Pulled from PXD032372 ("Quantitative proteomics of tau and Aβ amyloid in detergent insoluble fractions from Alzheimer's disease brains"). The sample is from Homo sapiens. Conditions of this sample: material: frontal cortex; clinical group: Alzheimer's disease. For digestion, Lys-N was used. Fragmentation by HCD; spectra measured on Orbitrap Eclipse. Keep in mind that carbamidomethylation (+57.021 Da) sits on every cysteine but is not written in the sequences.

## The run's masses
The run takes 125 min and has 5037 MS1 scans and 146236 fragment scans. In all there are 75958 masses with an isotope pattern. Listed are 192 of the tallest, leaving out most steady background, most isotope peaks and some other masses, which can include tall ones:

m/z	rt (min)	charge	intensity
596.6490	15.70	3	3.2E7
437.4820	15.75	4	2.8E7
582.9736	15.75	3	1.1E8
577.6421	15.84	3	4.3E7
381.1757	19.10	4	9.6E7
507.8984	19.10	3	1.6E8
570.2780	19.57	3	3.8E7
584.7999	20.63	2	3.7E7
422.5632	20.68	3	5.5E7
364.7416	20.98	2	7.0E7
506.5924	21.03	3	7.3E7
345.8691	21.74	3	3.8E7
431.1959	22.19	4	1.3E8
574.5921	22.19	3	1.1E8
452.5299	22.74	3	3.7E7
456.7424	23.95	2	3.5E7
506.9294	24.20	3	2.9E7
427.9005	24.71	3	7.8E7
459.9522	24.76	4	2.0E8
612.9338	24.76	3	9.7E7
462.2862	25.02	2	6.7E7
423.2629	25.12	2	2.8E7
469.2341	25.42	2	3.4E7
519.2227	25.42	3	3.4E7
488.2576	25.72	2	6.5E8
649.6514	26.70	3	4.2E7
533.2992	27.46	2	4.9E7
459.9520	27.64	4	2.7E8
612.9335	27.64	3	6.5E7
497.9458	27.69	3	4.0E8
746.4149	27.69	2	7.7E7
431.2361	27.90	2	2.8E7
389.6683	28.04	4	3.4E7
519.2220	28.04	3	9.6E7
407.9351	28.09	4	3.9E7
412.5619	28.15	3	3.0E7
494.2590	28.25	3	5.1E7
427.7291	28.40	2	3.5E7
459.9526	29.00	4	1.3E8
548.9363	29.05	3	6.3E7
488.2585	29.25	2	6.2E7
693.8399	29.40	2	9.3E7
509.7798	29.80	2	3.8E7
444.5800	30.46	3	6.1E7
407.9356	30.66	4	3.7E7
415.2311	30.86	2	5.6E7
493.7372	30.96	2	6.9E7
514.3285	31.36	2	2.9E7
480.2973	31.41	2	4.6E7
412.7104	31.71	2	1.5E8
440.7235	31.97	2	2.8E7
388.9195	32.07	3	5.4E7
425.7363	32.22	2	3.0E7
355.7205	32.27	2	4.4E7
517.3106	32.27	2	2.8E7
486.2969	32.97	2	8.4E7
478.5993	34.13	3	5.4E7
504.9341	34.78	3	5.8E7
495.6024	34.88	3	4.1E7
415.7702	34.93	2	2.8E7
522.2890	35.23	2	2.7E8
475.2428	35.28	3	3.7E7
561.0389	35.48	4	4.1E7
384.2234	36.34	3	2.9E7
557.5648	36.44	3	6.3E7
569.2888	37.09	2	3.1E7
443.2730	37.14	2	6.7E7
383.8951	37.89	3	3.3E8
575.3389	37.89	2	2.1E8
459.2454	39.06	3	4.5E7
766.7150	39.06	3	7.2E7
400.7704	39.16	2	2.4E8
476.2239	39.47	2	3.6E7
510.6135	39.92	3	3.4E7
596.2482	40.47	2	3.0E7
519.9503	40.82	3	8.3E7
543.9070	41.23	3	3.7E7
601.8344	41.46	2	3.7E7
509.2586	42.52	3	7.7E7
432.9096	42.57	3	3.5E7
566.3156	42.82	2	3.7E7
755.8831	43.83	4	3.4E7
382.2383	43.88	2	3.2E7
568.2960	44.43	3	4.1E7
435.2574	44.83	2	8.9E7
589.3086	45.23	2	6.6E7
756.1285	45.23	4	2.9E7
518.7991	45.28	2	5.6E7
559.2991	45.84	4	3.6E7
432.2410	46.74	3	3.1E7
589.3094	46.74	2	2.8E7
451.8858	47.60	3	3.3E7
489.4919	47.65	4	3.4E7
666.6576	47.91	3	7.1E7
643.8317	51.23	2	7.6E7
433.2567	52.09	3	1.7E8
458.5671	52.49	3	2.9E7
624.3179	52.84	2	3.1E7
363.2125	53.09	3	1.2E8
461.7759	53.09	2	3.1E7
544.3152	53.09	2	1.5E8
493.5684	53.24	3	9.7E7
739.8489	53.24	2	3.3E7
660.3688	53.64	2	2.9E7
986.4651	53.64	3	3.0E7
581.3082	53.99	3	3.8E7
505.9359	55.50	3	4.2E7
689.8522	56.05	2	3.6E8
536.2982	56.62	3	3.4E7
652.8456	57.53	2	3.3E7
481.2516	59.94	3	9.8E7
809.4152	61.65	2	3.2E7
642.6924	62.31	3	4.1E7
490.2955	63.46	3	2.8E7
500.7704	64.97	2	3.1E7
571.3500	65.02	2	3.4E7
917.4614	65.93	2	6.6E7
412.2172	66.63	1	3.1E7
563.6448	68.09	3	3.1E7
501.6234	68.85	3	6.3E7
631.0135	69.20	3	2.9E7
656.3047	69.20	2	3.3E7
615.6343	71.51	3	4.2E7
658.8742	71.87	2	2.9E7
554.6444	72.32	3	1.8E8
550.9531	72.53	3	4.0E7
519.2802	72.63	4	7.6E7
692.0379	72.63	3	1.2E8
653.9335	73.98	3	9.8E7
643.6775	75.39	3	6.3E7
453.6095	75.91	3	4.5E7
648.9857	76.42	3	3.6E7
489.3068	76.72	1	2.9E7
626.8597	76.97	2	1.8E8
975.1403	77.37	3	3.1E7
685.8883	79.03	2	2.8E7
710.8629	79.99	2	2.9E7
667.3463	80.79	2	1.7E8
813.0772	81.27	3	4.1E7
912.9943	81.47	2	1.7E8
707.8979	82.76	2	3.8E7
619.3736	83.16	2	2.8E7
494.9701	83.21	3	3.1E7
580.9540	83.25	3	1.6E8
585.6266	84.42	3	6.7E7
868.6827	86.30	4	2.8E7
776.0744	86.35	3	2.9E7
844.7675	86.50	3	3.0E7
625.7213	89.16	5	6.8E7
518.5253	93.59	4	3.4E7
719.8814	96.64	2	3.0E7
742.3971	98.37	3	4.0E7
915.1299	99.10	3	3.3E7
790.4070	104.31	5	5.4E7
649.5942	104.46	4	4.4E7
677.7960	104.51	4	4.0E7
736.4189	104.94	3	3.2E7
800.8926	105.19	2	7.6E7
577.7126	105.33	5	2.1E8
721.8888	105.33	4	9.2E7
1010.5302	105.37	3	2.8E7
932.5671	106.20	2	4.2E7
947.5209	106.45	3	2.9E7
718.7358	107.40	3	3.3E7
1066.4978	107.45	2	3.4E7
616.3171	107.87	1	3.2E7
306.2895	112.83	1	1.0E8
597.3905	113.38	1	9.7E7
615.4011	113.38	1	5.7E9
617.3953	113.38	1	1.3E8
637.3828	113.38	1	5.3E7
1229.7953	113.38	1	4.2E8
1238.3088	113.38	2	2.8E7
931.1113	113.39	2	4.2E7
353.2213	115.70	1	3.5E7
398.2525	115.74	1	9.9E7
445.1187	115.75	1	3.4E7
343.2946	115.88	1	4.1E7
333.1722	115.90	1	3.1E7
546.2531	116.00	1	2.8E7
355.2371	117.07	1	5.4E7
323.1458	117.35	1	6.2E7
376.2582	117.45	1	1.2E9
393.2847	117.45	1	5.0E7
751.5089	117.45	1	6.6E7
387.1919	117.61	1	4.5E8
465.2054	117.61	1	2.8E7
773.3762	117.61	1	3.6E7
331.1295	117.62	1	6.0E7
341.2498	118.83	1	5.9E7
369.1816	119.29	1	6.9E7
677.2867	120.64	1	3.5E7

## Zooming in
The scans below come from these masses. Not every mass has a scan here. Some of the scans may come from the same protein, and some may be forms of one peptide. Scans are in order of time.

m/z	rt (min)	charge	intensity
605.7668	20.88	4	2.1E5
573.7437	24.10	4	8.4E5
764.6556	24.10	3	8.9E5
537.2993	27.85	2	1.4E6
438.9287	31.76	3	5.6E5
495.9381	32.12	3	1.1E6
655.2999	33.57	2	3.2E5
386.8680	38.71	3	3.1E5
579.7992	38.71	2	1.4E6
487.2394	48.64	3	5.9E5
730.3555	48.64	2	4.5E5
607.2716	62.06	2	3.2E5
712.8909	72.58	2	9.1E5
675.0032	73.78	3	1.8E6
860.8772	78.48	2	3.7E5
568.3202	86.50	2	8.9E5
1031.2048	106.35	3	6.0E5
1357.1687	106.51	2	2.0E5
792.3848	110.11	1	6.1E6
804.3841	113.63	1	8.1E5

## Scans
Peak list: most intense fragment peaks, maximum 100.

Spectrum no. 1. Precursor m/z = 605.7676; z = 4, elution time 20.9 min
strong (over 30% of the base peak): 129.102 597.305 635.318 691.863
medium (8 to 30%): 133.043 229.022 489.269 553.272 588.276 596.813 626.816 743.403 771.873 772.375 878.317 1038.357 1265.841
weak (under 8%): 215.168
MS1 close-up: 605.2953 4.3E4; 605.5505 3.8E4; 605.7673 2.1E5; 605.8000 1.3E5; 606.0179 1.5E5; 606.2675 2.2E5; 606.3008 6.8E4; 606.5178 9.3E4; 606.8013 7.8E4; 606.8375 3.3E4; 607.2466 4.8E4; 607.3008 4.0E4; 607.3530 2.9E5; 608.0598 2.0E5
Possible identities: {"KQGCDCECLGGGRISHQSQDK": "60%", "anything else": "40%"}
Source protein: 14 kDa phosphohistidine phosphatase (PHPT1, Q9NRX4), if the peptide is right
Matched peaks: 129.10 y1-H2O+, 133.04 C(cam) immonium, 626.82 y12-NH3++, 635.32 y12++, 691.86 y13++, 771.87 y14++, 772.38 y14++ isotope, 878.32 b7+, 1038.36 b8+

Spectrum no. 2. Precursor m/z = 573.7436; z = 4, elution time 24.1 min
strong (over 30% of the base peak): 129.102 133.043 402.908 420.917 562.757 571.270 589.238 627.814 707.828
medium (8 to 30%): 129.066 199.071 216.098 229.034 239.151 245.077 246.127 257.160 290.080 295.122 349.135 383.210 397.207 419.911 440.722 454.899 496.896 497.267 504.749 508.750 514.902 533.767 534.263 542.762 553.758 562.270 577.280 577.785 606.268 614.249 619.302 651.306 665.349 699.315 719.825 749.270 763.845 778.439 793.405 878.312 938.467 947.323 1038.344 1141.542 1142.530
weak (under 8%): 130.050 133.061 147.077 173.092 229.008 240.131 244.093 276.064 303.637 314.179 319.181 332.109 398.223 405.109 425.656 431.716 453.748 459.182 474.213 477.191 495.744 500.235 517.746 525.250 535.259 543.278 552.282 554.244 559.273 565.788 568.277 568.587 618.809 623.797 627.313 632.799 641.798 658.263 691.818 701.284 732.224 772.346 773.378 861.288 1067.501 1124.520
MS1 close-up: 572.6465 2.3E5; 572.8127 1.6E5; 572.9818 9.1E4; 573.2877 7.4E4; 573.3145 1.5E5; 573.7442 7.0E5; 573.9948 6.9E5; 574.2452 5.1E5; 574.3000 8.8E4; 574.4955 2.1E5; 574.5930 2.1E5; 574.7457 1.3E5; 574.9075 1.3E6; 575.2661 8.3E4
Possible identities: {"KQGCDCECLGGGRISHQSQD": "99%"}
Source protein: 14 kDa phosphohistidine phosphatase (PHPT1, Q9NRX4)
Matched peaks: 133.04 C(cam) immonium, 216.10 int. QS, 239.15 b2-H2O+, 240.13 b2-NH3+, 244.09 y2-H2O+, 245.08 y2-NH3+, 257.16 b2+, 276.06 int. CD, 290.08 int. CE, 295.12 b5++, 314.18 b3+, 332.11 y3-NH3+, 349.14 y3+, 405.11 int. DCE, 459.18 y4-H2O+, 474.21 b4+, 477.19 y4+, 542.76 y10++, 562.27 y11-H2O++, 562.76 y11-NH3++, 568.59 y15+++, 571.27 y11++, 589.24 b5+, 614.25 y5+, 618.81 y12-H2O++, 619.30 y12-NH3++, 627.81 y12++, 699.32 y13-NH3++, 701.28 y6+, 707.83 y13++, 749.27 b6+, 763.85 y14-NH3++, 772.35 y14++, 861.29 b7-NH3+, 878.31 b7+, 1038.34 b8+, 1067.50 y10-NH3+, 1124.52 y11-NH3+, 1141.54 y11+

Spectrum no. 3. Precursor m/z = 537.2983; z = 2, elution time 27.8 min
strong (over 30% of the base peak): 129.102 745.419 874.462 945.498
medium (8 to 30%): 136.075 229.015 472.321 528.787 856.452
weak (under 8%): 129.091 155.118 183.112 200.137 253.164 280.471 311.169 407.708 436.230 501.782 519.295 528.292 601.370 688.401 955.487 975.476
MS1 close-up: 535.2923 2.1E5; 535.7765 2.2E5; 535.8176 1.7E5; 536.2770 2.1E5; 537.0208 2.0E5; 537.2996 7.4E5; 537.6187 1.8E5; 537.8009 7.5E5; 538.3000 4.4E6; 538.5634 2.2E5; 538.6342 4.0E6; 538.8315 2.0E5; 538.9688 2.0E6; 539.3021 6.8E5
Possible identities: {"KAEGSEIRLA": "99%"}
Source protein: Protein disulfide-isomerase (P4HB, P07237)
Matched peaks: 183.11 b2-NH3+, 200.14 b2+, 311.17 b3-H2O+, 436.23 b8++, 472.32 y4+, 528.29 precursor-H2O++, 528.79 precursor-NH3++, 601.37 y5+, 688.40 y6+, 745.42 y7+, 856.45 y8-H2O+, 874.46 y8+, 945.50 y9+

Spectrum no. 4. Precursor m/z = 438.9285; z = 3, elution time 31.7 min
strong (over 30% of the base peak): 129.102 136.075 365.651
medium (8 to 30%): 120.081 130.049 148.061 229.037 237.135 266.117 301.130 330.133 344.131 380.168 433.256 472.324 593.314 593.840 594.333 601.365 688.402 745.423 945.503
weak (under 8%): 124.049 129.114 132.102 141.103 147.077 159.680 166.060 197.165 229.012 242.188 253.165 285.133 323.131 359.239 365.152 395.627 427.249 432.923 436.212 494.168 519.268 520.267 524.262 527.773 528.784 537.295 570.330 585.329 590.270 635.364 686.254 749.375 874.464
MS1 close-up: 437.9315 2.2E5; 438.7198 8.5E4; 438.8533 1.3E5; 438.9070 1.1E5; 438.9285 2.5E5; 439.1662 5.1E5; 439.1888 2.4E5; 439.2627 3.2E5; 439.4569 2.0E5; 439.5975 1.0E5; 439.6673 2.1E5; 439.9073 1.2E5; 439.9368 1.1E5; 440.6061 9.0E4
Compared with scan 3, the neutral mass is about 241.18 Da heavier. Recurring here: scan 3's y4+, y5+, y6+, y7+, y8+ and y9+.
Possible identities: {"KLKAEGSEIRLA": "99%"}
Source protein: Protein disulfide-isomerase (P4HB, P07237)
Matched peaks: 129.11 R immonium, 242.19 b2+, 359.24 y3+, 432.92 precursor-H2O+++, 433.26 precursor-NH3+++, 472.32 y4+, 528.78 y10-NH3++, 537.30 y10++, 585.33 y11-NH3++, 593.84 y11++, 601.37 y5+, 688.40 y6+, 745.42 y7+, 874.46 y8+, 945.50 y9+

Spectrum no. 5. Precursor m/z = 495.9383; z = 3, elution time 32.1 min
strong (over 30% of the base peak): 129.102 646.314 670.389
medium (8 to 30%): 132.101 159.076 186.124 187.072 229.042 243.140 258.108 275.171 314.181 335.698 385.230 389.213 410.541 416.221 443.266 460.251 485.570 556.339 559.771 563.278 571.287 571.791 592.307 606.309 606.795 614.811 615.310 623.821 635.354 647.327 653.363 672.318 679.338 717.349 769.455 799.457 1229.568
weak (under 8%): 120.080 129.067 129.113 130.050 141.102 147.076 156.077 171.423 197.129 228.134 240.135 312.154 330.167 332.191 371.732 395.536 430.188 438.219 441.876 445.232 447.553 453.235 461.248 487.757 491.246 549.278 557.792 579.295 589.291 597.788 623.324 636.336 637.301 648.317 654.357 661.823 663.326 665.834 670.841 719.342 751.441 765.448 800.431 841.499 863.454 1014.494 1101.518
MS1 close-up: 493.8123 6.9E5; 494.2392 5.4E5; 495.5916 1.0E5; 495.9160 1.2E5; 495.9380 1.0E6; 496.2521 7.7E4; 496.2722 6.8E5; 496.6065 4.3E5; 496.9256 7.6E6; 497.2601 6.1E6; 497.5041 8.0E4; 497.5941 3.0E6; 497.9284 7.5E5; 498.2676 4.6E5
Possible identities: {"KQSVLNVAGEAGGKQ": "99%"}
Source protein: Sodium-dependent neutral amino acid transporter SLC6A17 (SLC6A17, Q9H1V8)
Matched peaks: 120.08 b2-H2O++, 129.07 y1-H2O+, 130.05 y1-NH3+, 147.08 y1+, 228.13 int. VAG, 240.14 b2-NH3+, 258.11 int. AGE, 275.17 y2+, 314.18 y3-H2O+, 332.19 y3+, 335.70 b6++, 385.23 b7++, 389.21 y4+, 443.27 b4+, 460.25 y5+, 556.34 b5+, 571.29 y6-H2O+, 589.29 y6+, 646.31 y7+, 653.36 b6-NH3+, 670.39 b6+, 670.84 y14-NH3++, 717.35 y8+, 751.44 b7-H2O+, 769.46 b7+

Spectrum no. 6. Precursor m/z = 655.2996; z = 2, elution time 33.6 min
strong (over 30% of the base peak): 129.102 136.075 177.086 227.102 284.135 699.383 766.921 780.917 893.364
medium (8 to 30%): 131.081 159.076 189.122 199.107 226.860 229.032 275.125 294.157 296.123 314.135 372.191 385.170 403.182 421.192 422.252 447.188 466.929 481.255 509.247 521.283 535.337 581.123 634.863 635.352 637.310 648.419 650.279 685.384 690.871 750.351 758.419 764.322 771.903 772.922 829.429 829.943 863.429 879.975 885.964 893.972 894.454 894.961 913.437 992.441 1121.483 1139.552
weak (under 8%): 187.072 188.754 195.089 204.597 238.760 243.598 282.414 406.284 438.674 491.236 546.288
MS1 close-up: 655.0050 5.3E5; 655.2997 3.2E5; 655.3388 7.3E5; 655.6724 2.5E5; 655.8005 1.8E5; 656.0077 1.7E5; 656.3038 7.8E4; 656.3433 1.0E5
Possible identities: {"KM(ox)DSTANEVEAV": "90%"}
Source protein: Protein disulfide-isomerase (P4HB, P07237)
Matched peaks: 189.12 y2+, 438.67 b8-NH3++, 447.19 b8++, 546.29 y5+, 650.28 b6+, 764.32 b7+, 893.36 b8+, 992.44 b9+, 1121.48 b10+
Likely interfering peptide: KGHVLLHRTPEEYPESA/3 at m/z 655.00, with 177.09 y2+, 403.18 y4+, 422.25 b4+, 535.34 b5+, 648.42 b6+

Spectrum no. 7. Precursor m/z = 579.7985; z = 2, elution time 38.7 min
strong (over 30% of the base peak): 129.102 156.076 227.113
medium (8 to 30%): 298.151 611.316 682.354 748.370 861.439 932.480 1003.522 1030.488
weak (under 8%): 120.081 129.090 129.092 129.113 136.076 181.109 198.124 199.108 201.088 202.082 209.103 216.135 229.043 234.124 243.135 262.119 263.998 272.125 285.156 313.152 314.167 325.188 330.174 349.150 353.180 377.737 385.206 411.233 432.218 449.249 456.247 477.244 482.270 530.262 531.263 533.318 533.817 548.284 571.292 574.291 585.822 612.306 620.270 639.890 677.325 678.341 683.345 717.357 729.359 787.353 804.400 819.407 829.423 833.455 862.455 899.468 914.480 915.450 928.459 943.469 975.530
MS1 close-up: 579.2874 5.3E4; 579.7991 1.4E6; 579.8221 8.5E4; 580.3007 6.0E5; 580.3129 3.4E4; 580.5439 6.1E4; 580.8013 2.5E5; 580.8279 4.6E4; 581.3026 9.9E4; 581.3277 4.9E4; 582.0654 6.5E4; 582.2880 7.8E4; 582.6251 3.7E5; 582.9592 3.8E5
Possible identities: {"KSNFAEALAAH": "99%"}
Source protein: Protein disulfide-isomerase (P4HB, P07237)
Matched peaks: 120.08 F immonium, 156.08 y1+, 198.12 b2-H2O+, 199.11 b2-NH3+, 201.09 int. AE, 202.08 int. SN, 209.10 y2-H2O+, 216.14 b2+, 227.11 y2+, 234.12 int. NF-CO, 262.12 int. NF, 272.13 int. AEA, 298.15 y3+, 313.15 b3-NH3+, 330.17 b3+, 349.15 int. SNF, 385.21 int. AEAL, 411.23 y4+, 449.25 a4+, 477.24 b4+, 482.27 y5+, 530.26 b5-H2O+, 531.26 b5-NH3+, 548.28 b5+, 571.29 precursor-NH3++, 611.32 y6+, 677.33 b6+, 682.35 y7+, 748.37 b7+, 829.42 y8+, 833.46 a8+, 861.44 b8+, 914.48 b9-H2O+, 915.45 b9-NH3+, 932.48 b9+, 943.47 y9+, 975.53 a10+, 1003.52 b10+, 1030.49 y10+

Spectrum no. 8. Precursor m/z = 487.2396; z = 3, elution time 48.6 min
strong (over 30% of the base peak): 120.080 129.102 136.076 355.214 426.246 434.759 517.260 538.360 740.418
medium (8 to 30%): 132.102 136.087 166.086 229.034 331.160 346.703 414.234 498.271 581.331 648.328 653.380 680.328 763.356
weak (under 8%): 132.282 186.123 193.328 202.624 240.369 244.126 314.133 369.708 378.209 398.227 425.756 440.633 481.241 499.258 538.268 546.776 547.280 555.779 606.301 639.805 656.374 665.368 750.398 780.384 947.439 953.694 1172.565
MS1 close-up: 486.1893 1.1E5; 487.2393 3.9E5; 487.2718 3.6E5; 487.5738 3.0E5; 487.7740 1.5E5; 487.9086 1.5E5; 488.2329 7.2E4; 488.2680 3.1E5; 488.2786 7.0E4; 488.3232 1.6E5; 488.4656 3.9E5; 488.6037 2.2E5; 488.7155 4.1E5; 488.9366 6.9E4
Possible identities: {"KSVSDYDGKLSNF": "90%"}
Source protein: Protein disulfide-isomerase (P4HB, P07237)
Matched peaks: 120.08 F immonium, 136.08 Y immonium, 166.09 y1+, 414.23 int. DGKL, 481.24 precursor-H2O+++, 499.26 b5-H2O+, 517.26 b5+, 538.27 b10-H2O++, 547.28 b10++, 648.33 y6-NH3+, 665.37 y6+, 680.33 b6+, 763.36 y7-NH3+, 780.38 y7+

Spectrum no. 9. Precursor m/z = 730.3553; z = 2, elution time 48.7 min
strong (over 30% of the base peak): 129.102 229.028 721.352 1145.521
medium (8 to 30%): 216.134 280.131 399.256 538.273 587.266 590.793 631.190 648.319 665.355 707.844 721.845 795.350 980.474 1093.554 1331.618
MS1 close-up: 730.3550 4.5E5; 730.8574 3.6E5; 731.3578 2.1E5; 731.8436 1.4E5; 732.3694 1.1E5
Possible identities: {"KSVSDYDGKLSNF": "99%"}
Source protein: Protein disulfide-isomerase (P4HB, P07237)
Matched peaks: 216.13 b2+, 280.13 y2+, 538.27 b10-H2O++, 590.79 b11++, 665.36 y6+, 721.35 precursor-H2O++, 721.85 precursor-NH3++, 795.35 b7+, 980.47 b9+, 1093.55 b10+, 1145.52 y10+, 1331.62 y12+

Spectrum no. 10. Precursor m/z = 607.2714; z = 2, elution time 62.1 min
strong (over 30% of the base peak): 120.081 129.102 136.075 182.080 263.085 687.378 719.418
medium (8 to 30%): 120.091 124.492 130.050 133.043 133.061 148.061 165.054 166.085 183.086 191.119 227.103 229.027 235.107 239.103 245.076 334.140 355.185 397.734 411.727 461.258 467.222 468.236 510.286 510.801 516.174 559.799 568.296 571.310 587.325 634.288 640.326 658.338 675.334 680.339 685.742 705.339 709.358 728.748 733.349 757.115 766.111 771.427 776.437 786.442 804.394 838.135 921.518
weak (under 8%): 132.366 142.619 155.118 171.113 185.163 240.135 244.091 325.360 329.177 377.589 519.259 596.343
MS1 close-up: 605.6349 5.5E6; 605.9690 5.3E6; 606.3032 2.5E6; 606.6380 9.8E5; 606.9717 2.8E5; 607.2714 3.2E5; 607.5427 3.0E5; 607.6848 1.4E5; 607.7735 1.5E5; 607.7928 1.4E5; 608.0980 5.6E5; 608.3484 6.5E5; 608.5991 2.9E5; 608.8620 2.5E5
Possible identities: {"KNFEDVAFDE": "99%"}
Source protein: Protein disulfide-isomerase (P4HB, P07237)
Matched peaks: 120.08 F immonium, 130.05 y1-H2O+, 148.06 y1+, 245.08 y2-H2O+, 263.09 y2+, 334.14 int. AFD, 467.22 b8-H2O++, 519.26 b4+, 634.29 b5+, 733.35 b6+, 804.39 b7+

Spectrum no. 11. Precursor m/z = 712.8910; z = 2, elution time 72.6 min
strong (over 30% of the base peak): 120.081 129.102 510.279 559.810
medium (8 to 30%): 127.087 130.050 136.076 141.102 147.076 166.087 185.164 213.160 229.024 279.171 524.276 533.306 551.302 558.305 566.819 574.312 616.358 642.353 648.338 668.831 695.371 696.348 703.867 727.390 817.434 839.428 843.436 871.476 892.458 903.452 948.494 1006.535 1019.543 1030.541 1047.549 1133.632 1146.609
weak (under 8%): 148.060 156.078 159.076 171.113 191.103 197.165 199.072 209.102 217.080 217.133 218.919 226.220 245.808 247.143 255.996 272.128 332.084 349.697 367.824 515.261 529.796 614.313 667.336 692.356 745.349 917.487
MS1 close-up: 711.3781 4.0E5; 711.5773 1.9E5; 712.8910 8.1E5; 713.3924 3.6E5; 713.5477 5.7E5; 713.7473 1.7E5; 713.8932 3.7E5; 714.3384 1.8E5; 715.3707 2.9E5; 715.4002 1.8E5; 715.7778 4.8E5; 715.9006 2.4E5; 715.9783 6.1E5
Possible identities: {"KYQLDKDGVVLF": "99%"}
Source protein: Protein disulfide-isomerase (P4HB, P07237)
Matched peaks: 120.08 F immonium, 136.08 Y immonium, 166.09 y1+, 279.17 y2+, 524.28 b9++, 533.31 b4+, 558.31 y10-H2O++, 648.34 b5+, 948.49 b8+, 1047.55 b9+, 1133.63 y10+, 1146.61 b10+

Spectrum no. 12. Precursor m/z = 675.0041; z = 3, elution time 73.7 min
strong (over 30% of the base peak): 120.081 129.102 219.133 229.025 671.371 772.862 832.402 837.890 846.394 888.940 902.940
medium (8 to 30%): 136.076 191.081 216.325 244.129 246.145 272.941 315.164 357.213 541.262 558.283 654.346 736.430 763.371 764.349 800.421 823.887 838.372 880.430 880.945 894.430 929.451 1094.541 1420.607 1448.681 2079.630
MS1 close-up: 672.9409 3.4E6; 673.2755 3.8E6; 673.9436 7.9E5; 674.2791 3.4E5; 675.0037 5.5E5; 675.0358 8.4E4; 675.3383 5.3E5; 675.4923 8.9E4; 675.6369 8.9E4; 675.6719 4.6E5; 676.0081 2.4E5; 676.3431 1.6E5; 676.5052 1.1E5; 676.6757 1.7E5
Possible identities: {"KDISNLEENDETRFILS": "99%"}
Source protein: Sodium-dependent neutral amino acid transporter SLC6A17 (SLC6A17, Q9H1V8)
Matched peaks: 120.08 F immonium, 219.13 y2+, 244.13 b2+, 315.16 int. ISN, 357.21 b3+, 541.26 b5-NH3+, 558.28 b5+, 654.35 b6-NH3+, 671.37 b6+, 736.43 y6+, 764.35 b13-NH3++, 772.86 b13++, 800.42 b7+, 837.89 b14-NH3++, 846.39 b14++, 894.43 b15-NH3++, 902.94 b15++, 929.45 b8+, 1094.54 y9+, 1448.68 y12-NH3+

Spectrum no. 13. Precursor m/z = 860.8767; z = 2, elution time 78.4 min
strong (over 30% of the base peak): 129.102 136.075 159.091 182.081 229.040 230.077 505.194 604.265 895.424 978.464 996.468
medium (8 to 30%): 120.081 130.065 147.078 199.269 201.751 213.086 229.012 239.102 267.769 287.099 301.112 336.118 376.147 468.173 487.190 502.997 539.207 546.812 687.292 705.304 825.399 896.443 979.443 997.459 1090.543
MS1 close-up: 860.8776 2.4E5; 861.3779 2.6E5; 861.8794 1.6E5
Possible identities: {"KYPDYEVTWANDGY": "90%"}
Source protein: 14 kDa phosphohistidine phosphatase (PHPT1, Q9NRX4)
Matched peaks: 136.08 Y immonium, 159.09 W immonium, 182.08 y1+, 239.10 y2+, 287.10 int. NDG, 301.11 int. AND, 336.12 y3-H2O+, 376.15 int. YPD, 468.17 y4+, 487.19 int. WAND, 505.19 int. PDYE, 539.21 y5+, 604.27 int. PDYEV, 705.30 int. PDYEVT, 895.42 b7+, 978.46 b8-H2O+, 979.44 b8-NH3+, 996.47 b8+

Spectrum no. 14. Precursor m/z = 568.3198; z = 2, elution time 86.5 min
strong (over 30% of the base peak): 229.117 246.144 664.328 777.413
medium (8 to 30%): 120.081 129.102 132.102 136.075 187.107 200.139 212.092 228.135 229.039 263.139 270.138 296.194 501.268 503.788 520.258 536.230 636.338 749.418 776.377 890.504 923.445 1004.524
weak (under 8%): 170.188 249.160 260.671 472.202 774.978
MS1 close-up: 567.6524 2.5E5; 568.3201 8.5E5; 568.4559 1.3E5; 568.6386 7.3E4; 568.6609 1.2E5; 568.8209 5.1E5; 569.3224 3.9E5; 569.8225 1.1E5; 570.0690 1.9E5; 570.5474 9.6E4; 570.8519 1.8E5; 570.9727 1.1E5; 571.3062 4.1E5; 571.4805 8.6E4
Possible identities: {"KSDGIYIINL": "85%", "KKDELYLNL": "5%", "SVTNVYILNL": "5%"}
Source protein: Small ribosomal subunit protein uS2B (RPSA2, A0A8I5KQE6) (or a close relative)
Matched peaks, assuming the first: 132.10 y1+, 136.08 Y immonium, 228.14 y2-H2O+, 229.12 y2-NH3+, 246.14 y2+, 501.27 b5+, 636.34 a6+, 664.33 b6+, 749.42 a7+, 777.41 b7+, 890.50 b8+, 1004.52 b9+

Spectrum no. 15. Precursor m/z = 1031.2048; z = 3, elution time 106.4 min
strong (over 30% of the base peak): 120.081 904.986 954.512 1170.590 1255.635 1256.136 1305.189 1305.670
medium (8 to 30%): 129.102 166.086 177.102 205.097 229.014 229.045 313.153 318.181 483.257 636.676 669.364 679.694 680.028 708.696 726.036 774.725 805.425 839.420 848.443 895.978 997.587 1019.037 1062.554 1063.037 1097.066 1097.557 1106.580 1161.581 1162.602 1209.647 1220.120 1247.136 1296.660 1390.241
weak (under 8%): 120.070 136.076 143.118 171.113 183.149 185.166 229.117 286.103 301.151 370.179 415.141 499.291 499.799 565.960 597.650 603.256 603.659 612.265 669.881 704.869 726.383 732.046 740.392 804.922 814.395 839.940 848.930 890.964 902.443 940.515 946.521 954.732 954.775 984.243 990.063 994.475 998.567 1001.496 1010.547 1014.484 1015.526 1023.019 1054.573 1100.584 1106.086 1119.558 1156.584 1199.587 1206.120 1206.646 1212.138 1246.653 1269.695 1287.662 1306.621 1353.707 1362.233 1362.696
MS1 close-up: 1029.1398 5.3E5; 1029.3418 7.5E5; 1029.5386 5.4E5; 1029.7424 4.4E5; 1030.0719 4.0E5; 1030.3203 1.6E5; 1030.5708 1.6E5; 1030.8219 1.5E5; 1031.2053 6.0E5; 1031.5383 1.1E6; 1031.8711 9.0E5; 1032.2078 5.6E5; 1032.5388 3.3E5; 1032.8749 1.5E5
Possible identities: {"KRTGPAATTLPDGAAAESLVESSEVAVIGFF": "99%"}
Source protein: Protein disulfide-isomerase (P4HB, P07237)
Matched peaks: 120.08 F immonium, 143.12 int. VA-CO, 166.09 y1+, 171.11 int. VA, 177.10 int. GF-CO, 205.10 int. GF, 229.12 int. VE, 313.15 y2+, 318.18 int. IGF, 370.18 y3+, 483.26 y4+, 499.29 b10++, 669.36 b14++, 704.87 b15++, 740.39 b16++, 804.92 b17++, 805.43 b17++ isotope, 839.42 b18-H2O++, 848.44 b18++, 895.98 b19-H2O++, 904.99 b19++, 954.51 b20++, 997.59 b10+, 1019.04 b21++, 1062.55 b22++, 1097.07 b23-H2O++, 1097.56 b23-NH3++, 1106.09 b23++, 1106.58 b23++ isotope, 1161.58 b24-H2O++, 1170.59 b24++, 1209.65 b12+, 1220.12 b25++, 1246.65 b26-H2O++, 1247.14 b26-NH3++, 1255.64 b26++, 1256.14 b26++ isotope, 1296.66 b27-NH3++, 1305.19 b27++, 1390.24 b29++

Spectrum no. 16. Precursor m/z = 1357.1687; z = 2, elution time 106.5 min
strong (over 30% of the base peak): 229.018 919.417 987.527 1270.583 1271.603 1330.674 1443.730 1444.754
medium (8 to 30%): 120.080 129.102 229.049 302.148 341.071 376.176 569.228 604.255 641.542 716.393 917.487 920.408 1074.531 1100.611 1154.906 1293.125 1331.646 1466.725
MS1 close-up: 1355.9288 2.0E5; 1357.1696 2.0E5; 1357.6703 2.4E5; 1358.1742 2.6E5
Possible identities: {"KQFLQAAEAIDDIPFGITSNSDVFS": "60%", "anything else": "40%"}
Source protein: Protein disulfide-isomerase (P4HB, P07237), if the peptide is right
Matched peaks: 120.08 F immonium, 302.15 int. PFG, 987.53 b9+, 1100.61 b10+, 1270.58 y12+, 1330.67 b12+, 1443.73 b13+

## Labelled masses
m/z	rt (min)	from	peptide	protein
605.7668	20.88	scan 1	KQGCDCECLGGGRISHQSQDK (uncertain)	PHPT1, if the peptide is right
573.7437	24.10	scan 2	KQGCDCECLGGGRISHQSQD	PHPT1
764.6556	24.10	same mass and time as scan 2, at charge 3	KQGCDCECLGGGRISHQSQD	PHPT1
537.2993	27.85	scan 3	KAEGSEIRLA	P4HB
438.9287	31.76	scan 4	KLKAEGSEIRLA	P4HB
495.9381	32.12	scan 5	KQSVLNVAGEAGGKQ	SLC6A17
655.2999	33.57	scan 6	KM(ox)DSTANEVEAV	P4HB
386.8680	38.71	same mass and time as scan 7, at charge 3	KSNFAEALAAH	P4HB
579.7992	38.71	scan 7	KSNFAEALAAH	P4HB
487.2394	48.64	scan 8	KSVSDYDGKLSNF	P4HB
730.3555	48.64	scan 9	KSVSDYDGKLSNF	P4HB
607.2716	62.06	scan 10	KNFEDVAFDE	P4HB
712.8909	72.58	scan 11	KYQLDKDGVVLF	P4HB
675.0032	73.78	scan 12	KDISNLEENDETRFILS	SLC6A17
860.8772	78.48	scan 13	KYPDYEVTWANDGY	PHPT1
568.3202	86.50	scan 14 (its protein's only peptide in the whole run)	KSDGIYIINL	RPSA2 (or a close relative) (rests on one peptide)
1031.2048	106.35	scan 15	KRTGPAATTLPDGAAAESLVESSEVAVIGFF	P4HB
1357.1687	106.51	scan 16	KQFLQAAEAIDDIPFGITSNSDVFS (uncertain)	P4HB, if the peptide is right
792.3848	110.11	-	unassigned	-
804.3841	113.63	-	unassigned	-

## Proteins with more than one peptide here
- Scans 2 and 13: 2 peptides of 14 kDa phosphohistidine phosphatase (PHPT1, Q9NRX4). These scans cover residues 66-85 and 112-125 of its 125 residues. Scan 1 may belong here too.
- Scans 3, 4, 6, 7, 8, 9, 10, 11 and 15: 8 peptides of Protein disulfide-isomerase (P4HB, P07237). These scans cover residues 31-41, 69-80, 131-161, 195-206, 263-275, 375-384 and 424-435 of its 508 residues. Scan 16 may belong here too.
- Scans 5 and 12: 2 peptides of Sodium-dependent neutral amino acid transporter SLC6A17 (SLC6A17, Q9H1V8). These scans cover residues 34-48 and 662-678 of its 727 residues.